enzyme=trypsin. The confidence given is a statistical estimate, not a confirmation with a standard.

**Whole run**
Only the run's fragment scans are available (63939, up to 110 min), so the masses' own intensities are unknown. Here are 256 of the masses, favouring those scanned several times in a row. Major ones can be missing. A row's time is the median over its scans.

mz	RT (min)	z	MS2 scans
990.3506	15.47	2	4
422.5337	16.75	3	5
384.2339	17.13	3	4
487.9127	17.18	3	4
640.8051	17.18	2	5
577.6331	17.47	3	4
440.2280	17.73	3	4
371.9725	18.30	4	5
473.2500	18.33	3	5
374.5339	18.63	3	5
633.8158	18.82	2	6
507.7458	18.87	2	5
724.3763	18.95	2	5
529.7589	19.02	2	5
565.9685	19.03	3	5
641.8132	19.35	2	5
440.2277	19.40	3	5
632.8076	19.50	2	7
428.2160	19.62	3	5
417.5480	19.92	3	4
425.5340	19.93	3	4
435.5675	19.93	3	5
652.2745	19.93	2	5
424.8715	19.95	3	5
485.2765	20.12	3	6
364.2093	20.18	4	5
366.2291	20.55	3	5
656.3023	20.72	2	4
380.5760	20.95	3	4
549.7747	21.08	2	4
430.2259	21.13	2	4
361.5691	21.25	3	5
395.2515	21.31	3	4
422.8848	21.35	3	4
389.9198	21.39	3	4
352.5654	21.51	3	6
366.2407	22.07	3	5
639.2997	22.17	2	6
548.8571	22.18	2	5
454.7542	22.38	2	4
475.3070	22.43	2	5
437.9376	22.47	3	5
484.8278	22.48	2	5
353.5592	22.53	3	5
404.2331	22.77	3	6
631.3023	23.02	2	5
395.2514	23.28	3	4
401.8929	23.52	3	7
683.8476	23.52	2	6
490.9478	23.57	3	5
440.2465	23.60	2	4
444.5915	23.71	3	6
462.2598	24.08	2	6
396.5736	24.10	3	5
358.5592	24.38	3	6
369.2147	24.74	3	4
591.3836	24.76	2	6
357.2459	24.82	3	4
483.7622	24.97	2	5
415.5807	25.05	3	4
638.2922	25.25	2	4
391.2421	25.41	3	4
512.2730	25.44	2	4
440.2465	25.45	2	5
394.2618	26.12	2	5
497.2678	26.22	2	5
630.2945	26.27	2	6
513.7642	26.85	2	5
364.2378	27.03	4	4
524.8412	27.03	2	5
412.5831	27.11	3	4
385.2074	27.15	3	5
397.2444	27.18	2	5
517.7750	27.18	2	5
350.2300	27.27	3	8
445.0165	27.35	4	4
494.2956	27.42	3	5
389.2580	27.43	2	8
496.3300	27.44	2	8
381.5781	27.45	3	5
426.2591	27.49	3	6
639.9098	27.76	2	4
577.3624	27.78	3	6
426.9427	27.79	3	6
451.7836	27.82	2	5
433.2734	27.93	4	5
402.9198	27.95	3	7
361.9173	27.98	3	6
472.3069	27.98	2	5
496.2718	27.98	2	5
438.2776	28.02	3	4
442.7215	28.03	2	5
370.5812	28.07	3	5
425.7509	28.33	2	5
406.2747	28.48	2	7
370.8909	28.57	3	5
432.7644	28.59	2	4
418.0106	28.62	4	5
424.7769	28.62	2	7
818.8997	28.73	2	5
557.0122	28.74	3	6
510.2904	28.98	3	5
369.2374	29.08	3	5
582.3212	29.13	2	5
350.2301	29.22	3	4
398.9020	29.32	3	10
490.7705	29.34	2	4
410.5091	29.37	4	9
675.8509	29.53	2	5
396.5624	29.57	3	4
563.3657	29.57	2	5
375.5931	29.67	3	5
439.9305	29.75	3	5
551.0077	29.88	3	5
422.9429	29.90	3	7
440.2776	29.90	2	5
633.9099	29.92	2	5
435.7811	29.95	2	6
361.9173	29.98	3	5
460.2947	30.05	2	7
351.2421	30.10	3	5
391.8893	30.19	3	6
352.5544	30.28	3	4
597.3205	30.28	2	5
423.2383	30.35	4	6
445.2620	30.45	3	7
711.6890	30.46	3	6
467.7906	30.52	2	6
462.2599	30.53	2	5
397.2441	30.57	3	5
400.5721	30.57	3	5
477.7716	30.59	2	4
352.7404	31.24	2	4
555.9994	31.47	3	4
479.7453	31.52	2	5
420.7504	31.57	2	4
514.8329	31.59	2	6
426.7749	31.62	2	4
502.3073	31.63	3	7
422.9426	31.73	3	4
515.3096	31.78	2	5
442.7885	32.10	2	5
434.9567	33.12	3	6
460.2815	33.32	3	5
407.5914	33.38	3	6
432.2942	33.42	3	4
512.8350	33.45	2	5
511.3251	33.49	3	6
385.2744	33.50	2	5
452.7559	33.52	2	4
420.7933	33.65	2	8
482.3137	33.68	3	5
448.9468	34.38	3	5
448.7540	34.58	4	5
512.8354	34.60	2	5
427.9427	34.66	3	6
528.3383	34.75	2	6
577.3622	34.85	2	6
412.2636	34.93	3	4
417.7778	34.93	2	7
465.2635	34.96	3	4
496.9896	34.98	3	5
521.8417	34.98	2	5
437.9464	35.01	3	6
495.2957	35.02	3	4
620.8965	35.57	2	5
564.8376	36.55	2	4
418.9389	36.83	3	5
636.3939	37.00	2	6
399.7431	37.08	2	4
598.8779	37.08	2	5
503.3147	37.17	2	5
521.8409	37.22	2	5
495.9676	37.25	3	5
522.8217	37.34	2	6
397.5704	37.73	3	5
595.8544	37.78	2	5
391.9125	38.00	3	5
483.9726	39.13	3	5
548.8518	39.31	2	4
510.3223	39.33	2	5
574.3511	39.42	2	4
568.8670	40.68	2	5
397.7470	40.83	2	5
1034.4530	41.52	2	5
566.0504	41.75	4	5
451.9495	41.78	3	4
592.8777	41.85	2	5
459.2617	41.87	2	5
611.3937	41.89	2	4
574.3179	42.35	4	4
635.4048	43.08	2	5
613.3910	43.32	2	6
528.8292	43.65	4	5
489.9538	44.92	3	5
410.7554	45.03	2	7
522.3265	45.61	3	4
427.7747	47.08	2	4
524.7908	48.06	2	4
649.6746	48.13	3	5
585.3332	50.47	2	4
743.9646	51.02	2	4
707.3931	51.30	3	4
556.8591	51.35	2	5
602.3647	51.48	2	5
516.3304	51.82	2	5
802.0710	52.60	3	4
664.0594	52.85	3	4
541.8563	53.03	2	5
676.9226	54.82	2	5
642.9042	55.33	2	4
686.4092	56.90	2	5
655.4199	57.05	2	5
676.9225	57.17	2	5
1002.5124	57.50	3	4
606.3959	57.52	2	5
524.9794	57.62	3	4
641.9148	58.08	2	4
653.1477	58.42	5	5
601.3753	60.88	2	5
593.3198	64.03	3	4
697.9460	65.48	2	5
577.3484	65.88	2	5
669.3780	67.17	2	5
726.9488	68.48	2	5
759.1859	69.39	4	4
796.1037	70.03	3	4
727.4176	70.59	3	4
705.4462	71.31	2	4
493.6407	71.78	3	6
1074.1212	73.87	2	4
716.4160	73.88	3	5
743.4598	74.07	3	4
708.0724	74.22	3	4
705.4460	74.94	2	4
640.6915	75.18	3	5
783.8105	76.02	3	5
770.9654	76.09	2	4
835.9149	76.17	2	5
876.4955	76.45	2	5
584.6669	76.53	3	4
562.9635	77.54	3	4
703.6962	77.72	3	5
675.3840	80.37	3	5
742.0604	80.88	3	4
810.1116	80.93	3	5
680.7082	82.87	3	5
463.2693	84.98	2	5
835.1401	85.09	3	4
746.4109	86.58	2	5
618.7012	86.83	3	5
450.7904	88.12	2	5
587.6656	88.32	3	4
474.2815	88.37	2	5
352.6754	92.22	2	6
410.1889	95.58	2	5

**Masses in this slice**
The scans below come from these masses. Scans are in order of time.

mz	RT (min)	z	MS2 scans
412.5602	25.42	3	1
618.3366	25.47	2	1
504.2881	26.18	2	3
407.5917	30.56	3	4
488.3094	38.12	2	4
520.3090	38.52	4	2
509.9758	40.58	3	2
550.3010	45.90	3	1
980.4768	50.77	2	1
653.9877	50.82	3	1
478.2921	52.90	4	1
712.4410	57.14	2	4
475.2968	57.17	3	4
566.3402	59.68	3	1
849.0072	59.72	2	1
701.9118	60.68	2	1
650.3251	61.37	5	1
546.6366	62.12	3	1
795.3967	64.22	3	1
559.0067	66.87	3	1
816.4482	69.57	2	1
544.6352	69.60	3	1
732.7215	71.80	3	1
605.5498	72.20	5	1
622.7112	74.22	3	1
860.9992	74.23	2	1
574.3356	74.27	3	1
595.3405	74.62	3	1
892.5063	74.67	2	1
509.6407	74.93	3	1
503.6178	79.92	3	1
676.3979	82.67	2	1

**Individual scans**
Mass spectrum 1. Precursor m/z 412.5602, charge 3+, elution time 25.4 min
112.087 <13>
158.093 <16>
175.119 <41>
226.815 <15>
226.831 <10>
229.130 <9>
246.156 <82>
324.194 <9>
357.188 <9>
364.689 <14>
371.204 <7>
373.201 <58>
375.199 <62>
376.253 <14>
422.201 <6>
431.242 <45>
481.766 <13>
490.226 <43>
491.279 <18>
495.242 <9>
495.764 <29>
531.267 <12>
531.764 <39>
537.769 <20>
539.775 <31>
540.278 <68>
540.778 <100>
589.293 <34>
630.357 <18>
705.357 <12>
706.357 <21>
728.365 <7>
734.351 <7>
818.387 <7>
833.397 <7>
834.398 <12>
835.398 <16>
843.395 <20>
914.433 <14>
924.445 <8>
Possible identities: {"[+304.2071]-ADRVDEAR": "near certain, 99%"}
Fragment assignments: immonium R-NH3 at 112.087 | y1-NH3 at 158.093 | y1 at 175.119 | y2-NH3 at 229.130 | y2 at 246.156 | b3²⁺ at 324.194 | y3-H2O at 357.188 | y6-NH3²⁺ at 364.689 | int. DRV at 371.204 | y6²⁺ at 373.201 | y3 at 375.199 | b1 at 376.253 | y7-NH3²⁺ at 422.201 | b5²⁺ at 431.242 | y4 at 490.226 | b2 at 491.279 | b6²⁺ at 495.764 | y5 at 589.293 | b3-NH3 at 630.357 | y6-NH3 at 728.365 | y7-NH3 at 843.395

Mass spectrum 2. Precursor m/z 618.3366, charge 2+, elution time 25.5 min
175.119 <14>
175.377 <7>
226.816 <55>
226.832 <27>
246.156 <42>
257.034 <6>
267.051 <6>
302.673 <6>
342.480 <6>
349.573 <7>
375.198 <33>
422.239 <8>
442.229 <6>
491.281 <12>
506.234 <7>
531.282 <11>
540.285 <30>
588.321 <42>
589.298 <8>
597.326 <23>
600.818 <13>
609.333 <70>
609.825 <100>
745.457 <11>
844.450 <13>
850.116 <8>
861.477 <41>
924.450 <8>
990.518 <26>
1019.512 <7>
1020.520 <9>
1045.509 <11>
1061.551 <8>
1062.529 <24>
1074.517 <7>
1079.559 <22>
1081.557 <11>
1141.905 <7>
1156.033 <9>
Same neutral mass as scan 1, in a different charge state and at about the same time. Recurring here: that scan's b2, y1, y2, y3 and y5.
Possible identities: {"[+304.2071]-ADRVDEAR": "very likely, 95%"}
Fragment assignments: y1 at 175.119 | y2 at 246.156 | y3 at 375.198 | b5-H2O²⁺ at 422.239 | b2 at 491.281 | b7²⁺ at 531.282 | y5 at 589.298 | parent-H2O²⁺ at 609.333 | parent-NH3²⁺ at 609.825 | b5-NH3 at 844.450 | b5 at 861.477 | b6 at 990.518 | b7 at 1061.551

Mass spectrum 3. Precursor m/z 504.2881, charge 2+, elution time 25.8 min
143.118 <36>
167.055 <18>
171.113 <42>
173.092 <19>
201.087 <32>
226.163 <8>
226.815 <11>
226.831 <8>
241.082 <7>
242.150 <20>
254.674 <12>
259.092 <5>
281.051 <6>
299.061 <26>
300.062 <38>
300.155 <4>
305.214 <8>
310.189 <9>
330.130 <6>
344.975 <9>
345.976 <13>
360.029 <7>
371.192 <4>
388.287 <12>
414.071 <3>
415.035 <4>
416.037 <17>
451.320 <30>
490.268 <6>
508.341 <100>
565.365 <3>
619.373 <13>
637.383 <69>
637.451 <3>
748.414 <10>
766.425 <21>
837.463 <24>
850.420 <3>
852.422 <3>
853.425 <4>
Possible identities: {"AVAEEGK[+304.2071]": "near certain, 99%"}
Fragment assignments: a2 at 143.118 | b2 at 171.113 | int. AE-CO at 173.092 | int. AE at 201.087 | int. EE-H2O at 241.082 | b3 at 242.150 | int. EE at 259.092 | int. VAE at 300.155 | cleaved tag at 305.214 | int. AEE at 330.130 | b4 at 371.192 | y1 at 451.320 | y2 at 508.341 | y3-H2O at 619.373 | y3 at 637.383 | y4-H2O at 748.414 | y4 at 766.425 | y5 at 837.463

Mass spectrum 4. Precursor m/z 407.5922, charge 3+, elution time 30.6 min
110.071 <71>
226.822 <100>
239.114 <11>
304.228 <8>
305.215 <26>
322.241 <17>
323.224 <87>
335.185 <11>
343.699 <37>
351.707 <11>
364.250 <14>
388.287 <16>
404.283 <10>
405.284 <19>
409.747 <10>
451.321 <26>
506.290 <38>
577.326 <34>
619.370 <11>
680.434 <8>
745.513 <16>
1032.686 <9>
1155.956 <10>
Possible identities: no peptide assigned

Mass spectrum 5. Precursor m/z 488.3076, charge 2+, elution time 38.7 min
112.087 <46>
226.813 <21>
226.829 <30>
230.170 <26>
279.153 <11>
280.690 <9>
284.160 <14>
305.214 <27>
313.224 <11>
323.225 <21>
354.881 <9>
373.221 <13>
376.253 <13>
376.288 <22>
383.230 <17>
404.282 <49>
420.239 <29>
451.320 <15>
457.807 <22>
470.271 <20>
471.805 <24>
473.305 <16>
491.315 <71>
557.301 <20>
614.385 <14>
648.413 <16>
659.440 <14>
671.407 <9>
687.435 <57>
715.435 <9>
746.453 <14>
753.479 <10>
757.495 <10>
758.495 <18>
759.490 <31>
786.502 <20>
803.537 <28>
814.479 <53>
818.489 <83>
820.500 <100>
Possible identities: unidentified

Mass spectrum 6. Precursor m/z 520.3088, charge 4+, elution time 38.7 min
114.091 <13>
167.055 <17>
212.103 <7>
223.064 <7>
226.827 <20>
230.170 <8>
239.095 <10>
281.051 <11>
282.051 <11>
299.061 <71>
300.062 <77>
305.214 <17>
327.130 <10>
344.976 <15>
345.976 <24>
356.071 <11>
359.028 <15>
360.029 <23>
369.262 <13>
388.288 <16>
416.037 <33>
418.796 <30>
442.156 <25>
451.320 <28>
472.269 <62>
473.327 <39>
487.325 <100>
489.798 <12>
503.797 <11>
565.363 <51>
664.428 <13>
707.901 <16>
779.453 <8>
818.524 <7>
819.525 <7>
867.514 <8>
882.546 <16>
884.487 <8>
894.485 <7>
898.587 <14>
Possible identities: {"[+304.2071]-K[+304.2071]VHPNDDVNK[+304.2071]": "near certain, 99%"}
Fragment assignments: cleaved tag at 305.214 | int. PND at 327.130 | b1²⁺ at 369.262 | b2²⁺ at 418.796 | int. PNDD at 442.156 | y1 at 451.320 | b7³⁺ at 472.269 | b3²⁺ at 487.325 | y2 at 565.363 | y3 at 664.428 | b7²⁺ at 707.901 | y4 at 779.453 | y5 at 894.485

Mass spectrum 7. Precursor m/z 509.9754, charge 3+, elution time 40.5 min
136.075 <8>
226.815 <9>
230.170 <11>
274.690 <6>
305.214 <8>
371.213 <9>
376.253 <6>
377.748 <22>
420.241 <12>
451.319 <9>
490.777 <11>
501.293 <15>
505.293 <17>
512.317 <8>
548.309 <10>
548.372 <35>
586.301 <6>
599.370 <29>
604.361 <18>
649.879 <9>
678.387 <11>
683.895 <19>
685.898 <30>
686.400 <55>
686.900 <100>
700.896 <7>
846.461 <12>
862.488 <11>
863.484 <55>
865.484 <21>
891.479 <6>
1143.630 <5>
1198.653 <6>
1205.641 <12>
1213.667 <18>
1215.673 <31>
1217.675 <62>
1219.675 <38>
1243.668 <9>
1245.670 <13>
Possible identities: {"[+304.2071]-AEVYGRPK[+304.2071]": "near certain, 99%"}
Fragment assignments: immonium Y at 136.075 | y2²⁺ at 274.690 | cleaved tag at 305.214 | b1 at 376.253 | y1 at 451.319 | b6²⁺ at 490.777 | b2 at 505.293 | y6²⁺ at 512.317 | y2 at 548.372 | b3 at 604.361

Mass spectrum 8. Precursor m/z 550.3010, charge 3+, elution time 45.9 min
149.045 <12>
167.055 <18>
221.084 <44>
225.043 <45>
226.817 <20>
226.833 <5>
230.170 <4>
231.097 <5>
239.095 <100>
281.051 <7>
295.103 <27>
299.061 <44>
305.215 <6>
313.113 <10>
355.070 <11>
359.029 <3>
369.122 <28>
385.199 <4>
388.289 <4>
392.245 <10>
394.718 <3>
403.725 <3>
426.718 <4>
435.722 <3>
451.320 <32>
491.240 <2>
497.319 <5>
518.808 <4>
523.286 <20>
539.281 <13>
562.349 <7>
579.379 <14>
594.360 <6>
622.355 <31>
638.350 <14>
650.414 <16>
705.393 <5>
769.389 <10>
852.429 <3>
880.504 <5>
Possible identities: {"[+304.2071]-SMVM[+15.9949]TEAQK[+304.2071]": "toss-up, 55%", "[+304.2071]-SM[+15.9949]VMTEAQK[+304.2071]": "toss-up, 40%"}
The doubt is over which residue is modified.
Fragment assignments (best match): cleaved tag at 305.215 | b1 at 392.245 | y1 at 451.320 | b2 at 523.286 | y2-NH3 at 562.349 | y2 at 579.379 | a3 at 594.360 | b3 at 622.355 | y3 at 650.414 | b4-CH4SO at 705.393 | b4 at 769.389 | b5-H2O at 852.429 | y5 at 880.504

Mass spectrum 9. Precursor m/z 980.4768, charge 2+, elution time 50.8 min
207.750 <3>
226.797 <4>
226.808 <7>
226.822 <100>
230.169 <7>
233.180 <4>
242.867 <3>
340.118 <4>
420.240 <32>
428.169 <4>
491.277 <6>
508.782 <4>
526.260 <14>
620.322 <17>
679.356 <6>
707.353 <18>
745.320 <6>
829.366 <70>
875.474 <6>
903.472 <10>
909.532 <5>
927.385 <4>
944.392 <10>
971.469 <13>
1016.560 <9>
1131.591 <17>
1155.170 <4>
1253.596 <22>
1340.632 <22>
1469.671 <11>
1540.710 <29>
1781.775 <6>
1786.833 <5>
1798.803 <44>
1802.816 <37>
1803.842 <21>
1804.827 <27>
Possible identities: {"[+304.2071]-DAESPVLDSSETYSR": "near certain, 99%"}
Fragment assignments: b1 at 420.240 | b2 at 491.277 | y4 at 526.260 | b3 at 620.322 | a4 at 679.356 | b4 at 707.353 | y7 at 829.366 | a6 at 875.474 | b6 at 903.472 | y8 at 944.392 | parent-H2O²⁺ at 971.469 | b7 at 1016.560 | b8 at 1131.591 | y11 at 1253.596 | y12 at 1340.632 | y13 at 1469.671 | y14 at 1540.710

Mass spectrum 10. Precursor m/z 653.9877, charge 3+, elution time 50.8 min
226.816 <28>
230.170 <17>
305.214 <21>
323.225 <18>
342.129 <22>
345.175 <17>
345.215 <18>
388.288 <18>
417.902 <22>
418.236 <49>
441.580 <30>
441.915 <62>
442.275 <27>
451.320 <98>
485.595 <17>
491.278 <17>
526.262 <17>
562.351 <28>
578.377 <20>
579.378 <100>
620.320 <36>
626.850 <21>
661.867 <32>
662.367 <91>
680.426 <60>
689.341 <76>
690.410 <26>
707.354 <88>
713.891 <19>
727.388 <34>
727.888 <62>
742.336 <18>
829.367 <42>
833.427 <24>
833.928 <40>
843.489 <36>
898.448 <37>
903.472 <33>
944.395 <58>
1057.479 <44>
Same neutral mass as scan 9, at another charge and at about the same time. Shared peaks include that scan's b2, b3, b4, b6, y4, y7 and y8.
Possible identities: {"[+304.2071]-DAESPVLDSSETYSR": "near certain, 99%"}
Fragment assignments: cleaved tag at 305.214 | b2 at 491.278 | y4 at 526.262 | b3 at 620.320 | b4-H2O at 689.341 | b4 at 707.354 | y6 at 742.336 | y7 at 829.367 | b6 at 903.472 | y8 at 944.395 | y9 at 1057.479

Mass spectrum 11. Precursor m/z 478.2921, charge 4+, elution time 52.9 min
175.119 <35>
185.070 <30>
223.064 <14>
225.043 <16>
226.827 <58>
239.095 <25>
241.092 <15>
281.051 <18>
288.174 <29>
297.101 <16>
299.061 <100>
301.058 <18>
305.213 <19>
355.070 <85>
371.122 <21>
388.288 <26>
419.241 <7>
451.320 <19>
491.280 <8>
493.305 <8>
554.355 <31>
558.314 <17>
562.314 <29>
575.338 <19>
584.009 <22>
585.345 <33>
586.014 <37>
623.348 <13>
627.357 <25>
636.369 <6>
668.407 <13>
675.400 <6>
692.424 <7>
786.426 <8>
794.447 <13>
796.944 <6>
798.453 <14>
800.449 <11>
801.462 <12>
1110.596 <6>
Possible identities: {"[+304.2071]-EGAIK[+304.2071]VEPFRR": "near certain, 99%"}
Fragment assignments: y1 at 175.119 | y4²⁺ at 288.174 | cleaved tag at 305.213 | b2 at 491.280 | b5²⁺ at 554.355 | y4-NH3 at 558.314 | b3 at 562.314 | y4 at 575.338 | b7²⁺ at 668.407 | b4 at 675.400 | y6-NH3 at 786.426

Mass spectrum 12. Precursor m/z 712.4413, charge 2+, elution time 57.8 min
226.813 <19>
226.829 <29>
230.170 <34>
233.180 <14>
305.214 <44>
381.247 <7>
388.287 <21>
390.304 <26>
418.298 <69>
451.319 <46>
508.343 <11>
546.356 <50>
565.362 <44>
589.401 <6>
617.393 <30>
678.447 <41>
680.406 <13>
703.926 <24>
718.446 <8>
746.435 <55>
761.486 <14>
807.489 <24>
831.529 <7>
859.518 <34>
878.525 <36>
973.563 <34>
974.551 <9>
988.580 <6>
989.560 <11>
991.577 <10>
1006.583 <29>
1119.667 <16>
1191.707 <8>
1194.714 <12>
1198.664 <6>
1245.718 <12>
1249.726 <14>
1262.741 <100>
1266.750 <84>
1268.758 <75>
Possible identities: {"[+304.2071]-LQAELNK[+304.2071]": "near certain, 99%"}
Fragment assignments: cleaved tag at 305.214 | a1 at 390.304 | b1 at 418.298 | y1 at 451.319 | b2 at 546.356 | y2 at 565.362 | a3 at 589.401 | b3 at 617.393 | y3 at 678.447 | parent-NH3²⁺ at 703.926 | a4 at 718.446 | b4 at 746.435 | y4 at 807.489 | a5 at 831.529 | b5 at 859.518 | y5 at 878.525 | b6 at 973.563 | y6-H2O at 988.580 | y6-NH3 at 989.560 | y6 at 1006.583

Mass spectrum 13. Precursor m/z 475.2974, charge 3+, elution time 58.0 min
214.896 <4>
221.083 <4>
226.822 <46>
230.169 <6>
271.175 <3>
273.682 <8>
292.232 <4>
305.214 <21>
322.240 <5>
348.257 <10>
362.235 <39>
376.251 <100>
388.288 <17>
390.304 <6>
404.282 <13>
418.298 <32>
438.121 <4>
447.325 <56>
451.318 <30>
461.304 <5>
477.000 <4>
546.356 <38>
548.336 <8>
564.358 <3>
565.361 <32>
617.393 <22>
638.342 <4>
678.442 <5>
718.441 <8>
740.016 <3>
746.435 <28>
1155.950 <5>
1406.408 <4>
The same neutral mass as scan 12, in a different charge state and at about the same time. Shared peaks include that scan's b1, b2, b3, b4, y1, y2 and y3.
Possible identities: {"[+304.2071]-LQAELNK[+304.2071]": "near certain, 99%"}
Fragment assignments: cleaved tag at 305.214 | a1 at 390.304 | b1 at 418.298 | y1 at 451.318 | b2 at 546.356 | y2-NH3 at 548.336 | y2 at 565.361 | b3 at 617.393 | y3 at 678.442 | a4 at 718.441 | b4 at 746.435

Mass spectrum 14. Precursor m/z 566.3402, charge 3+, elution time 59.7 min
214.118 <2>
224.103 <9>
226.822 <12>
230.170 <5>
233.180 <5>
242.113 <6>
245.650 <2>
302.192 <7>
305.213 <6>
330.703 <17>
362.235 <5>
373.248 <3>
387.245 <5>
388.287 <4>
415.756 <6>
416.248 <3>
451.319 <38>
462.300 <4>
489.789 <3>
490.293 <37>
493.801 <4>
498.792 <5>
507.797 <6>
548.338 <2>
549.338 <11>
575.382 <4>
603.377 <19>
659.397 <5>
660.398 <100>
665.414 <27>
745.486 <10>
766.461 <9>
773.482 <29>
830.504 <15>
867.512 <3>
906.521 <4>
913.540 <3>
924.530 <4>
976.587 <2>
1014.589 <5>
Possible identities: {"[+304.2071]-GQLGIGTTVDK[+304.2071]": "near certain, 99%"}
Fragment assignments: cleaved tag at 305.213 | b1 at 362.235 | y1 at 451.319 | a2 at 462.300 | b2 at 490.293 | y2-H2O at 548.338 | a3 at 575.382 | b3 at 603.377 | b4 at 660.398 | y3 at 665.414 | a5 at 745.486 | y4 at 766.461 | b5 at 773.482 | b6 at 830.504 | y5 at 867.512 | y6-H2O at 906.521 | b7-H2O at 913.540 | y6 at 924.530 | b8-H2O at 1014.589

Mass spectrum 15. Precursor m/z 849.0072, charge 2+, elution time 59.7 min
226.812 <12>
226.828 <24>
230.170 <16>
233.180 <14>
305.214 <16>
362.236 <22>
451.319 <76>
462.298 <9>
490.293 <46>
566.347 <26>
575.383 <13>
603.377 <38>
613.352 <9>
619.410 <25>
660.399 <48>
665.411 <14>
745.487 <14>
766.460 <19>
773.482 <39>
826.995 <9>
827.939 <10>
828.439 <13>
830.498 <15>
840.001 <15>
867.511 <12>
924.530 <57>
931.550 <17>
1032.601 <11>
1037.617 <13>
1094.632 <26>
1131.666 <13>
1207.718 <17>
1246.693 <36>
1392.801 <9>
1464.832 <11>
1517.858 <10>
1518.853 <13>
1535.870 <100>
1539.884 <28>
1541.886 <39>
Same neutral mass as scan 14, at another charge and at about the same time. Shared peaks include that scan's b4, b5, b6, y1, y3, y4, y5 and y6.
Possible identities: {"[+304.2071]-GQLGIGTTVDK[+304.2071]": "near certain, 99%"}
Fragment assignments: cleaved tag at 305.214 | b1 at 362.236 | y1 at 451.319 | a2 at 462.298 | b2 at 490.293 | y2 at 566.347 | a3 at 575.383 | b3 at 603.377 | b4 at 660.399 | y3 at 665.411 | a5 at 745.487 | y4 at 766.460 | b5 at 773.482 | b6 at 830.498 | parent-H2O²⁺ at 840.001 | y5 at 867.511 | y6 at 924.530 | b7 at 931.550 | b8 at 1032.601 | y7 at 1037.617 | y8 at 1094.632 | b9 at 1131.666 | y9 at 1207.718 | b10 at 1246.693

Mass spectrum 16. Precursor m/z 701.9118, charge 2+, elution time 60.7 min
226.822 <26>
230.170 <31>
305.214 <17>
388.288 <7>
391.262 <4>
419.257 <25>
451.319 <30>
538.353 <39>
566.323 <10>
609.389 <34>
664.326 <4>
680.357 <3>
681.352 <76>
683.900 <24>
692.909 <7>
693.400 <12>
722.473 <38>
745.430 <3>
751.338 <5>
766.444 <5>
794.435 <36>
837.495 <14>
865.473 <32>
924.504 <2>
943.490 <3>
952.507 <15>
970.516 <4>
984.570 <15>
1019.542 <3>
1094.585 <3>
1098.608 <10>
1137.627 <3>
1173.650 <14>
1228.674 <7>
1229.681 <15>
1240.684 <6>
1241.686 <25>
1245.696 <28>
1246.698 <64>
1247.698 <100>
Possible identities: {"[+304.2071]-NFDLASK[+304.2071]": "near certain, 99%"}
Fragment assignments: cleaved tag at 305.214 | a1 at 391.262 | b1 at 419.257 | y1 at 451.319 | y2 at 538.353 | b2 at 566.323 | y3 at 609.389 | b3-NH3 at 664.326 | b3 at 681.352 | parent-H2O²⁺ at 692.909 | parent-NH3²⁺ at 693.400 | y4 at 722.473 | a4 at 766.444 | b4 at 794.435 | y5 at 837.495 | b5 at 865.473 | a6 at 924.504 | b6 at 952.507 | y6 at 984.570

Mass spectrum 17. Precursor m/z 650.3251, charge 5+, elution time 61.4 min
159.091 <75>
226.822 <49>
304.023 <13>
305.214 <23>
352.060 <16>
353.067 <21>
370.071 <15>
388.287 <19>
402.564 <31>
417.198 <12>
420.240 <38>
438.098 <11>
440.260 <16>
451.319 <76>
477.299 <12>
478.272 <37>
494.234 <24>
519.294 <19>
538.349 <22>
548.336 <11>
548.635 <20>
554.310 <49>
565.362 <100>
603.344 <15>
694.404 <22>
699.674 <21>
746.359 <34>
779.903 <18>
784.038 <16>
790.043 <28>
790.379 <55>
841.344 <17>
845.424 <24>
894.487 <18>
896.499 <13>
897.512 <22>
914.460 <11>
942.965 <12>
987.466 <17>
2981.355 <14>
Possible identities: {"[+304.2071]-DLRPGGHWAYTMHGPDGTNWENK[+304.2071]": "very likely, 90%"}
Fragment assignments: immonium W at 159.091 | cleaved tag at 305.214 | b1 at 420.240 | y1 at 451.319 | b7²⁺ at 519.294 | y2-NH3 at 548.336 | y2 at 565.362 | y3 at 694.404 | b11²⁺ at 779.903 | b19³⁺ at 790.043 | b19³⁺ M+1 at 790.379 | b12²⁺ at 845.424

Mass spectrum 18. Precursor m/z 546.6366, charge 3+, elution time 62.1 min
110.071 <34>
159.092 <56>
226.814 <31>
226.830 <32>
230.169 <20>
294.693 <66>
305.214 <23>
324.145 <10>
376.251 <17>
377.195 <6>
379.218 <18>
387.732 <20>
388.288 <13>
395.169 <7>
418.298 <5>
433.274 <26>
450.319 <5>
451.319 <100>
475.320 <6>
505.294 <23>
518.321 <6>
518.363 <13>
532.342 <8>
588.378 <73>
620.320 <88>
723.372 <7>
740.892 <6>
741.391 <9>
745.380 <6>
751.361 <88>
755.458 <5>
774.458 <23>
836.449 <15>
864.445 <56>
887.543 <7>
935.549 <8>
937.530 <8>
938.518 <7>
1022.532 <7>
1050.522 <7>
Possible identities: {"[+304.2071]-AEN[+0.9840]MLWHK[+304.2071]": "near certain, 99%"}
Fragment assignments: immonium H at 110.071 | immonium W at 159.092 | y2²⁺ at 294.693 | cleaved tag at 305.214 | int. WH at 324.145 | b1 at 376.251 | y3-NH3²⁺ at 379.218 | y3²⁺ at 387.732 | y1 at 451.319 | b2 at 505.294 | y2 at 588.378 | b3 at 620.320 | b4 at 751.361 | y3 at 774.458 | a5 at 836.449 | b5 at 864.445 | y4 at 887.543 | a6 at 1022.532 | b6 at 1050.522

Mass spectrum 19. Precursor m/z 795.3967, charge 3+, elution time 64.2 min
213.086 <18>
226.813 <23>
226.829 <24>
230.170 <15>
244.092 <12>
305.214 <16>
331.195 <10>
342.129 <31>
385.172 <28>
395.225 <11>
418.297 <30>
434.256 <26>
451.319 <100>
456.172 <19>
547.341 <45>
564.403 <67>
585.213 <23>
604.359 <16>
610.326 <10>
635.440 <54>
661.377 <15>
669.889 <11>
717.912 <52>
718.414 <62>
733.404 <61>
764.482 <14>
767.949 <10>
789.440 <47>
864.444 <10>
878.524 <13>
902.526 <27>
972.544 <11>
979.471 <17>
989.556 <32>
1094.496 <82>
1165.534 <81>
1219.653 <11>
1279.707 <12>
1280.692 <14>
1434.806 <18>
Possible identities: {"[+304.2071]-ELGEMDDAPDENEALK[+304.2071]": "near certain, 99%"}
Fragment assignments: int. PD at 213.086 | int. EN at 244.092 | cleaved tag at 305.214 | int. PDE at 342.129 | b1 at 434.256 | y1 at 451.319 | int. PDEN at 456.172 | b2 at 547.341 | y2 at 564.403 | int. PDENE at 585.213 | b3 at 604.359 | y8²⁺ at 610.326 | y3 at 635.440 | b4 at 733.404 | y4 at 764.482 | b5 at 864.444 | y5 at 878.524 | b6 at 979.471 | y6-H2O at 989.556 | b7 at 1094.496 | b8 at 1165.534 | y8 at 1219.653

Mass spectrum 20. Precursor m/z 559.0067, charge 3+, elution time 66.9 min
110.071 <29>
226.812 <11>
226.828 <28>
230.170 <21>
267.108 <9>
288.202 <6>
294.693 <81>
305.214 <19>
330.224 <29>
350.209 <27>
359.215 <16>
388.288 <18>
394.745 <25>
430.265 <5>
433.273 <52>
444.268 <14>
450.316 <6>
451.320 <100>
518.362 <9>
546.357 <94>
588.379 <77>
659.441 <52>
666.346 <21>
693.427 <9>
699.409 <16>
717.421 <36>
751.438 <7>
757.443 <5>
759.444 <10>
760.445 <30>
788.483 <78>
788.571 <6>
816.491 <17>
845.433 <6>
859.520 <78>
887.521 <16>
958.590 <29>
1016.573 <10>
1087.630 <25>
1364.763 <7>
Possible identities: {"[+304.2071]-QLLEAVEHK[+304.2071]": "near certain, 99%"}
Fragment assignments: immonium H at 110.071 | int. EH at 267.108 | y2²⁺ at 294.693 | cleaved tag at 305.214 | y3-H2O²⁺ at 350.209 | y3²⁺ at 359.215 | b1 at 433.273 | y5²⁺ at 444.268 | y1 at 451.320 | a2 at 518.362 | b2 at 546.357 | y2 at 588.379 | b3 at 659.441 | y3-H2O at 699.409 | y3 at 717.421 | b4 at 788.483 | y4 at 816.491 | b5 at 859.520 | y5 at 887.521 | b6 at 958.590 | y6 at 1016.573 | b7 at 1087.630

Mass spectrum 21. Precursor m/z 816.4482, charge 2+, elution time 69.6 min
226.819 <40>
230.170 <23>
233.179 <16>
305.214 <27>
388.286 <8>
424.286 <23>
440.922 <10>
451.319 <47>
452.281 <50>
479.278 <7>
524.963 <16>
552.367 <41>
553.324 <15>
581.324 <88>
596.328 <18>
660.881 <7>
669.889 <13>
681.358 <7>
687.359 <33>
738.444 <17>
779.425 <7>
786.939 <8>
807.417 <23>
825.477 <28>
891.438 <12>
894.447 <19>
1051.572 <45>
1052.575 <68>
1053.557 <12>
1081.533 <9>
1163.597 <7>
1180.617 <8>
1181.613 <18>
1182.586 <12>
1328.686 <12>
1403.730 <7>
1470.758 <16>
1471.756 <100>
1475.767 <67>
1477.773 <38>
Possible identities: {"[+304.2071]-FEPESWTK[+304.2071]": "near certain, 99%"}
Fragment assignments: cleaved tag at 305.214 | a1 at 424.286 | y1 at 451.319 | b1 at 452.281 | y2 at 552.367 | a2 at 553.324 | b2 at 581.324 | y3 at 738.444 | a4 at 779.425 | b4 at 807.417 | y4 at 825.477 | b5 at 894.447 | y6 at 1051.572 | y7-NH3 at 1163.597 | y7 at 1180.617

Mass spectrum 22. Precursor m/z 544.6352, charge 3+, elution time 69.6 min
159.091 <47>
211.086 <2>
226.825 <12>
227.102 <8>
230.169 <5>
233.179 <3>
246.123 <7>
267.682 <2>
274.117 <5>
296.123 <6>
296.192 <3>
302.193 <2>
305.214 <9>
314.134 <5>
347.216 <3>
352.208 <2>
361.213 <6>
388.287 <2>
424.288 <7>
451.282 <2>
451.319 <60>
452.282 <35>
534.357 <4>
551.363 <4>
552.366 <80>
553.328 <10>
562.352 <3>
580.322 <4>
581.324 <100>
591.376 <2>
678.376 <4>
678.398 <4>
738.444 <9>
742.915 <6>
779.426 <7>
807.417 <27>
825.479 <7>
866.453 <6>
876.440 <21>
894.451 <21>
The same neutral mass as scan 21, at another charge and at about the same time. The peaks in common include scan 21's b1, b2, b4, b5, y1, y2, y3 and y4.
Possible identities: {"[+304.2071]-FEPESWTK[+304.2071]": "near certain, 99%"}
Fragment assignments: immonium W at 159.091 | int. EP at 227.102 | int. SW-CO at 246.123 | y2-H2O²⁺ at 267.682 | int. SW at 274.117 | int. PES-H2O at 296.123 | cleaved tag at 305.214 | int. PES at 314.134 | y3-NH3²⁺ at 361.213 | a1 at 424.288 | y1 at 451.319 | b1 at 452.282 | y2-H2O at 534.357 | y2 at 552.366 | a2 at 553.328 | b2 at 581.324 | b3 at 678.376 | y3 at 738.444 | a4 at 779.426 | b4 at 807.417 | y4 at 825.479 | a5 at 866.453 | b5-H2O at 876.440 | b5 at 894.451

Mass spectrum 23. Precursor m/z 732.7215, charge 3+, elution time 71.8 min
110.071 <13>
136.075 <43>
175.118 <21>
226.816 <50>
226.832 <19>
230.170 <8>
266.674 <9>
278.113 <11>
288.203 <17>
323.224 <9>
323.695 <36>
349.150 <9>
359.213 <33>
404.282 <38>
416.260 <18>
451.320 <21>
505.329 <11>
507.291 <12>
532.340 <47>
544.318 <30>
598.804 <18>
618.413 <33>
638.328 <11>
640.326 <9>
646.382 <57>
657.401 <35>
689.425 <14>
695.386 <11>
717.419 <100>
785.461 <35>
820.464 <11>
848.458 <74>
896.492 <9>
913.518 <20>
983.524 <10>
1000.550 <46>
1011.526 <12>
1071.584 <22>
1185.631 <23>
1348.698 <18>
Possible identities: {"[+304.2071]-VQNAMYNASQQLQQIR": "near certain, 99%"}
Fragment assignments: immonium Y at 136.075 | y1 at 175.118 | int. YN at 278.113 | y2 at 288.203 | int. YNA at 349.150 | b1 at 404.282 | y3 at 416.260 | b2 at 532.340 | y4 at 544.318 | b3 at 646.382 | y5 at 657.401 | a4 at 689.425 | b4 at 717.419 | y6 at 785.461 | a5 at 820.464 | b5 at 848.458 | y7-NH3 at 896.492 | y7 at 913.518 | y8-NH3 at 983.524 | y8 at 1000.550 | b6 at 1011.526 | y9 at 1071.584 | y10 at 1185.631 | y11 at 1348.698

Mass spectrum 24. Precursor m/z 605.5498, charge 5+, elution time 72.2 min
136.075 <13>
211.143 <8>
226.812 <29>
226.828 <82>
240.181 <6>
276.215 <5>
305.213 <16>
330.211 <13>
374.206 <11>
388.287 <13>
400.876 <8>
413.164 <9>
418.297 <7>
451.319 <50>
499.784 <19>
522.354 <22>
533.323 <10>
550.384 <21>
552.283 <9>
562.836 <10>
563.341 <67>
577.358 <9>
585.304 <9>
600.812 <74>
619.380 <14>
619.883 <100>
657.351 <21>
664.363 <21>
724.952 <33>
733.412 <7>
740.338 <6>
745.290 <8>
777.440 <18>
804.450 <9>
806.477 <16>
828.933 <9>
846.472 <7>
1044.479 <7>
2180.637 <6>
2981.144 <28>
Possible identities: {"[+304.2071]-TK[+304.2071]ETGIPLYVLPAEDEHAK[+304.2071]": "near certain, 99%"}
Fragment assignments: immonium Y at 136.075 | int. IP at 211.143 | cleaved tag at 305.213 | y3²⁺ at 330.211 | int. PLY at 374.206 | y8³⁺ at 400.876 | int. PAED at 413.164 | y1 at 451.319 | y2 at 522.354 | y7²⁺ at 552.283 | b5²⁺ at 563.341 | y8²⁺ at 600.812 | b6²⁺ at 619.883 | y9²⁺ at 657.351 | b8²⁺ at 724.952 | b9²⁺ at 806.477

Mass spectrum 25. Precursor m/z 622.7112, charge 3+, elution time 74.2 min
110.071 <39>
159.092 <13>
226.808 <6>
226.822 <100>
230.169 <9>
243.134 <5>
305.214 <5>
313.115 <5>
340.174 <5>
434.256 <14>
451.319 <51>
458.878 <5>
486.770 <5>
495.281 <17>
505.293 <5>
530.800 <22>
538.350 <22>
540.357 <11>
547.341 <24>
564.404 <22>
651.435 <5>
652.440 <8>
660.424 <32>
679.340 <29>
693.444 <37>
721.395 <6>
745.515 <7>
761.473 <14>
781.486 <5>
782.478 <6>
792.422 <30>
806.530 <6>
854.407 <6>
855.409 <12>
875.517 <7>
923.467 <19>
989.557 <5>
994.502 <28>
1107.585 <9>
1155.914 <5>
Possible identities: {"[+304.2071]-EILTNNAIELK[+304.2071]": "near certain, 99%"}
Fragment assignments: cleaved tag at 305.214 | b1 at 434.256 | y1 at 451.319 | b2 at 547.341 | y2 at 564.404 | b3 at 660.424 | y3 at 693.444 | b4 at 761.473 | y4 at 806.530 | b5 at 875.517 | b6 at 989.557

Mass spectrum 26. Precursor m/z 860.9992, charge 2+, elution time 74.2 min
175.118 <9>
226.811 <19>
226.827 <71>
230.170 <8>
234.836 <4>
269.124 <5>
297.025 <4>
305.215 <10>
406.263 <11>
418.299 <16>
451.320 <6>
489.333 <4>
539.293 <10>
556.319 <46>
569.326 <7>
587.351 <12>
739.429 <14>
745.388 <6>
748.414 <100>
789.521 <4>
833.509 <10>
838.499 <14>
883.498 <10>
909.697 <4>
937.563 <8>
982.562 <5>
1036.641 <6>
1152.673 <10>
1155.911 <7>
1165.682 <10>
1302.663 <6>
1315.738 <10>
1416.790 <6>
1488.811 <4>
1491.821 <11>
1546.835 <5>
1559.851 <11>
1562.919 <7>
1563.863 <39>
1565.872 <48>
Possible identities: {"[+304.2071]-TYGLVVVEPGNLR": "near certain, 99%"}
Fragment assignments: y1 at 175.118 | int. PGN at 269.124 | cleaved tag at 305.215 | b1 at 406.263 | y5-NH3 at 539.293 | y5 at 556.319 | b2 at 569.326 | b4 at 739.429 | b5 at 838.499 | y8 at 883.498 | b6 at 937.563 | y9 at 982.562 | b7 at 1036.641 | y11 at 1152.673 | b8 at 1165.682 | y12 at 1315.738

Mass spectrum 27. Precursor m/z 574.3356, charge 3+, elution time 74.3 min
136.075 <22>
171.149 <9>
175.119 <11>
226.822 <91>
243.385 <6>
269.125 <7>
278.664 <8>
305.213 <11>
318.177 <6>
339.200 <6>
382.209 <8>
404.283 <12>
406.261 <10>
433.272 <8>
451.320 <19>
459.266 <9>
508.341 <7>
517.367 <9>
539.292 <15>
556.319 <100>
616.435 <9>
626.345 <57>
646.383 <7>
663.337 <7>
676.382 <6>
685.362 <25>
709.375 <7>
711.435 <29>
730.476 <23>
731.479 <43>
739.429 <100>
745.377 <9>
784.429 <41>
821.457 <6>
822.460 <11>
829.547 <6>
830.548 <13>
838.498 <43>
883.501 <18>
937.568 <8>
Same neutral mass as scan 26, in a different charge state and at about the same time. Recurring here: that scan's b1, b4, b5, b6, y1, y5 and y8.
Possible identities: {"[+304.2071]-TYGLVVVEPGNLR": "near certain, 99%"}
Fragment assignments: immonium Y at 136.075 | y1 at 175.119 | int. PGN at 269.125 | y5²⁺ at 278.664 | cleaved tag at 305.213 | int. PGNL at 382.209 | b1 at 406.261 | y4 at 459.266 | y5-NH3 at 539.292 | y5 at 556.319 | b3 at 626.345 | y6 at 685.362 | a4 at 711.435 | b4 at 739.429 | y7 at 784.429 | b5 at 838.498 | y8 at 883.501 | b6 at 937.568

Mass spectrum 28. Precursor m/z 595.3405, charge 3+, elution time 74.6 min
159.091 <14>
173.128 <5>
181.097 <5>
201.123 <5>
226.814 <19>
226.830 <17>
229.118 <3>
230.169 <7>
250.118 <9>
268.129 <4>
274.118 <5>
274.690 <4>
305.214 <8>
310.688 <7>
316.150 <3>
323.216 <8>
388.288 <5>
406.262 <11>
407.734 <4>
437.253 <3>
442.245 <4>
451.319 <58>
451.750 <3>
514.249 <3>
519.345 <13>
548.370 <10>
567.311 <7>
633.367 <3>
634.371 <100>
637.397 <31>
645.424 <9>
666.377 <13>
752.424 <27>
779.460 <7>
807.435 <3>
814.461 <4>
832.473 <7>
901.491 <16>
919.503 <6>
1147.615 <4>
Possible identities: {"[+304.2071]-TIDPTSIDWK[+304.2071]": "near certain, 99%"}
Fragment assignments: immonium W at 159.091 | int. SI-CO at 173.128 | int. SI at 201.123 | int. ID at 229.118 | cleaved tag at 305.214 | y2-NH3²⁺ at 310.688 | int. SID at 316.150 | b1 at 406.262 | y1 at 451.319 | int. PTSID at 514.249 | b2 at 519.345 | y7-NH3²⁺ at 567.311 | b3 at 634.371 | y2 at 637.397 | y3 at 752.424 | b5-H2O at 814.461 | b5 at 832.473 | b6-H2O at 901.491 | b6 at 919.503 | b8 at 1147.615

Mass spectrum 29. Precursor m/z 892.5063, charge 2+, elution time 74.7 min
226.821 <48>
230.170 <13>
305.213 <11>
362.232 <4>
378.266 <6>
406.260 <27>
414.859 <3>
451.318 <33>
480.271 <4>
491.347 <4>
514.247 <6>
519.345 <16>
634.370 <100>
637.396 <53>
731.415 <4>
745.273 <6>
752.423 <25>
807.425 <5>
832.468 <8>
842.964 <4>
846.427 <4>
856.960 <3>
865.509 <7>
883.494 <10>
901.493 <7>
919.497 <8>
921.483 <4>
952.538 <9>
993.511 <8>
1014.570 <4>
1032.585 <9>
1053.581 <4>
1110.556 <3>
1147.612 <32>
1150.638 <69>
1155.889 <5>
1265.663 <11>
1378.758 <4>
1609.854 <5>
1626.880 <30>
The same neutral mass as scan 28, at another charge and at about the same time. The peaks in common include that scan's b2, b3, b5, b6, b8, y1, y2 and y3.
Possible identities: {"[+304.2071]-TIDPTSIDWK[+304.2071]": "near certain, 99%"}
Fragment assignments: cleaved tag at 305.213 | a1 at 378.266 | b1 at 406.260 | y1 at 451.318 | a2 at 491.347 | int. PTSID at 514.247 | b2 at 519.345 | b3 at 634.370 | y2 at 637.396 | y3 at 752.423 | b5 at 832.468 | y4 at 865.509 | parent-H2O²⁺ at 883.494 | b6-H2O at 901.493 | b6 at 919.497 | y5 at 952.538 | b7-H2O at 1014.570 | b7 at 1032.585 | y6 at 1053.581 | b8 at 1147.612 | y7 at 1150.638 | y8 at 1265.663 | y9 at 1378.758

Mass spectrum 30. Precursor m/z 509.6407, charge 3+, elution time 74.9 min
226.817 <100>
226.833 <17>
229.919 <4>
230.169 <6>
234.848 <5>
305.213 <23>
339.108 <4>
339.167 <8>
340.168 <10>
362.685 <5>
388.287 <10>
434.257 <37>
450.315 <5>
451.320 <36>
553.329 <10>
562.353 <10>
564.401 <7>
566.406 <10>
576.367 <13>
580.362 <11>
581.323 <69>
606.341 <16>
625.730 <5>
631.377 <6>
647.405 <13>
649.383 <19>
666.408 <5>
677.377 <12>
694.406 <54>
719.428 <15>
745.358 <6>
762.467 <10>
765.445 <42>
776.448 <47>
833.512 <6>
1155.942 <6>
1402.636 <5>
Possible identities: {"[+304.2071]-EFLALS[-18.0106]EK[+304.2071]": "very likely, 85%"}
Fragment assignments: cleaved tag at 305.213 | b1 at 434.257 | y1 at 451.320 | a2 at 553.329 | y2-H2O at 562.353 | y2 at 580.362 | b2 at 581.323 | y3-H2O at 631.377 | y3 at 649.383 | a3 at 666.408 | b3 at 694.406 | y4 at 762.467 | b4 at 765.445 | y5 at 833.512

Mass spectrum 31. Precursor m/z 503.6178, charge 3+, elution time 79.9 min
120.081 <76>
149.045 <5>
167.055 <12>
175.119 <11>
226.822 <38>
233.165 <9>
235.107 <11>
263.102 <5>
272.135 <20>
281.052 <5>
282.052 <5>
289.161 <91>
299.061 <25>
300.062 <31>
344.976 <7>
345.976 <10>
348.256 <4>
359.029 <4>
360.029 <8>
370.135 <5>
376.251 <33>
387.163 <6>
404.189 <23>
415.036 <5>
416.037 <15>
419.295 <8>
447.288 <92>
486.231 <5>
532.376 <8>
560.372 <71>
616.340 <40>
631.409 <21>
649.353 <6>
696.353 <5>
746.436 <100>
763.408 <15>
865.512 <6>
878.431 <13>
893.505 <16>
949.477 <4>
Possible identities: {"[+304.2071]-AALADFIVDNR": "near certain, 99%"}
Fragment assignments: immonium F at 120.081 | y1 at 175.119 | int. DF-CO at 235.107 | int. DF at 263.102 | y2-NH3 at 272.135 | y2 at 289.161 | a1 at 348.256 | b1 at 376.251 | y3-NH3 at 387.163 | y3 at 404.189 | a2 at 419.295 | b2 at 447.288 | y4-NH3 at 486.231 | a3 at 532.376 | b3 at 560.372 | y5 at 616.340 | b4 at 631.409 | b5 at 746.436 | y6 at 763.408 | a6 at 865.512 | y7 at 878.431 | b6 at 893.505 | y8 at 949.477

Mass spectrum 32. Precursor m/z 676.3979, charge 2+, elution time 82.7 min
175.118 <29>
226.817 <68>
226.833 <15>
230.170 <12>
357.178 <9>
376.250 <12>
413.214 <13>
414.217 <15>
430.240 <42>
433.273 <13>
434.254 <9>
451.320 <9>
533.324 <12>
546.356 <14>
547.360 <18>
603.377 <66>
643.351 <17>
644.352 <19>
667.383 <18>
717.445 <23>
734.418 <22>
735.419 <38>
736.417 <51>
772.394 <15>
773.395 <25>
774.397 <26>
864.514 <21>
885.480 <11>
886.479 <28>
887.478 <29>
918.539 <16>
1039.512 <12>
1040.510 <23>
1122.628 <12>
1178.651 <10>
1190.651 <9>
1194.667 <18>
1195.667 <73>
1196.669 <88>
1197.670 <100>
Possible identities: {"[+304.2071]-EVIAFLAER": "very likely, 90%"}
Fragment assignments: y1 at 175.118 | b1 at 434.254 | b2 at 533.324 | b4 at 717.445 | b5 at 864.514 | y8 at 918.539

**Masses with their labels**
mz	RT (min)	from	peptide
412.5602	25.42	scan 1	[+304.2071]-ADRVDEAR
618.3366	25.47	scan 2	[+304.2071]-ADRVDEAR
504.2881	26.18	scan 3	AVAEEGK[+304.2071]
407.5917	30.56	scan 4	unlabelled
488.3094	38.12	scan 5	unlabelled
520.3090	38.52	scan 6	[+304.2071]-K[+304.2071]VHPNDDVNK[+304.2071]
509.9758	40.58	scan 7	[+304.2071]-AEVYGRPK[+304.2071]
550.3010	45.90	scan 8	[+304.2071]-SMVM[+15.9949]TEAQK[+304.2071] (site uncertain)
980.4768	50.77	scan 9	[+304.2071]-DAESPVLDSSETYSR
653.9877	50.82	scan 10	[+304.2071]-DAESPVLDSSETYSR
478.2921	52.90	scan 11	[+304.2071]-EGAIK[+304.2071]VEPFRR
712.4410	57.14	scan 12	[+304.2071]-LQAELNK[+304.2071]
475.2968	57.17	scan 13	[+304.2071]-LQAELNK[+304.2071]
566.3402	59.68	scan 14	[+304.2071]-GQLGIGTTVDK[+304.2071]
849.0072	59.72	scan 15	[+304.2071]-GQLGIGTTVDK[+304.2071]
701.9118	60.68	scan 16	[+304.2071]-NFDLASK[+304.2071]
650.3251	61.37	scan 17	[+304.2071]-DLRPGGHWAYTMHGPDGTNWENK[+304.2071]
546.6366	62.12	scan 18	[+304.2071]-AEN[+0.9840]MLWHK[+304.2071]
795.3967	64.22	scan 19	[+304.2071]-ELGEMDDAPDENEALK[+304.2071]
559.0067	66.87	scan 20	[+304.2071]-QLLEAVEHK[+304.2071]
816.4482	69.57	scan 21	[+304.2071]-FEPESWTK[+304.2071]
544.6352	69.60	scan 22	[+304.2071]-FEPESWTK[+304.2071]
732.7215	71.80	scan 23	[+304.2071]-VQNAMYNASQQLQQIR
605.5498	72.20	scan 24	[+304.2071]-TK[+304.2071]ETGIPLYVLPAEDEHAK[+304.2071]
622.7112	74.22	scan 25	[+304.2071]-EILTNNAIELK[+304.2071]
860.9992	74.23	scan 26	[+304.2071]-TYGLVVVEPGNLR
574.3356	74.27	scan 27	[+304.2071]-TYGLVVVEPGNLR
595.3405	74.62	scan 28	[+304.2071]-TIDPTSIDWK[+304.2071]
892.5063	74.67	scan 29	[+304.2071]-TIDPTSIDWK[+304.2071]
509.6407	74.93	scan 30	[+304.2071]-EFLALS[-18.0106]EK[+304.2071]
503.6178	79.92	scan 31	[+304.2071]-AALADFIVDNR
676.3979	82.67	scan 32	[+304.2071]-EVIAFLAER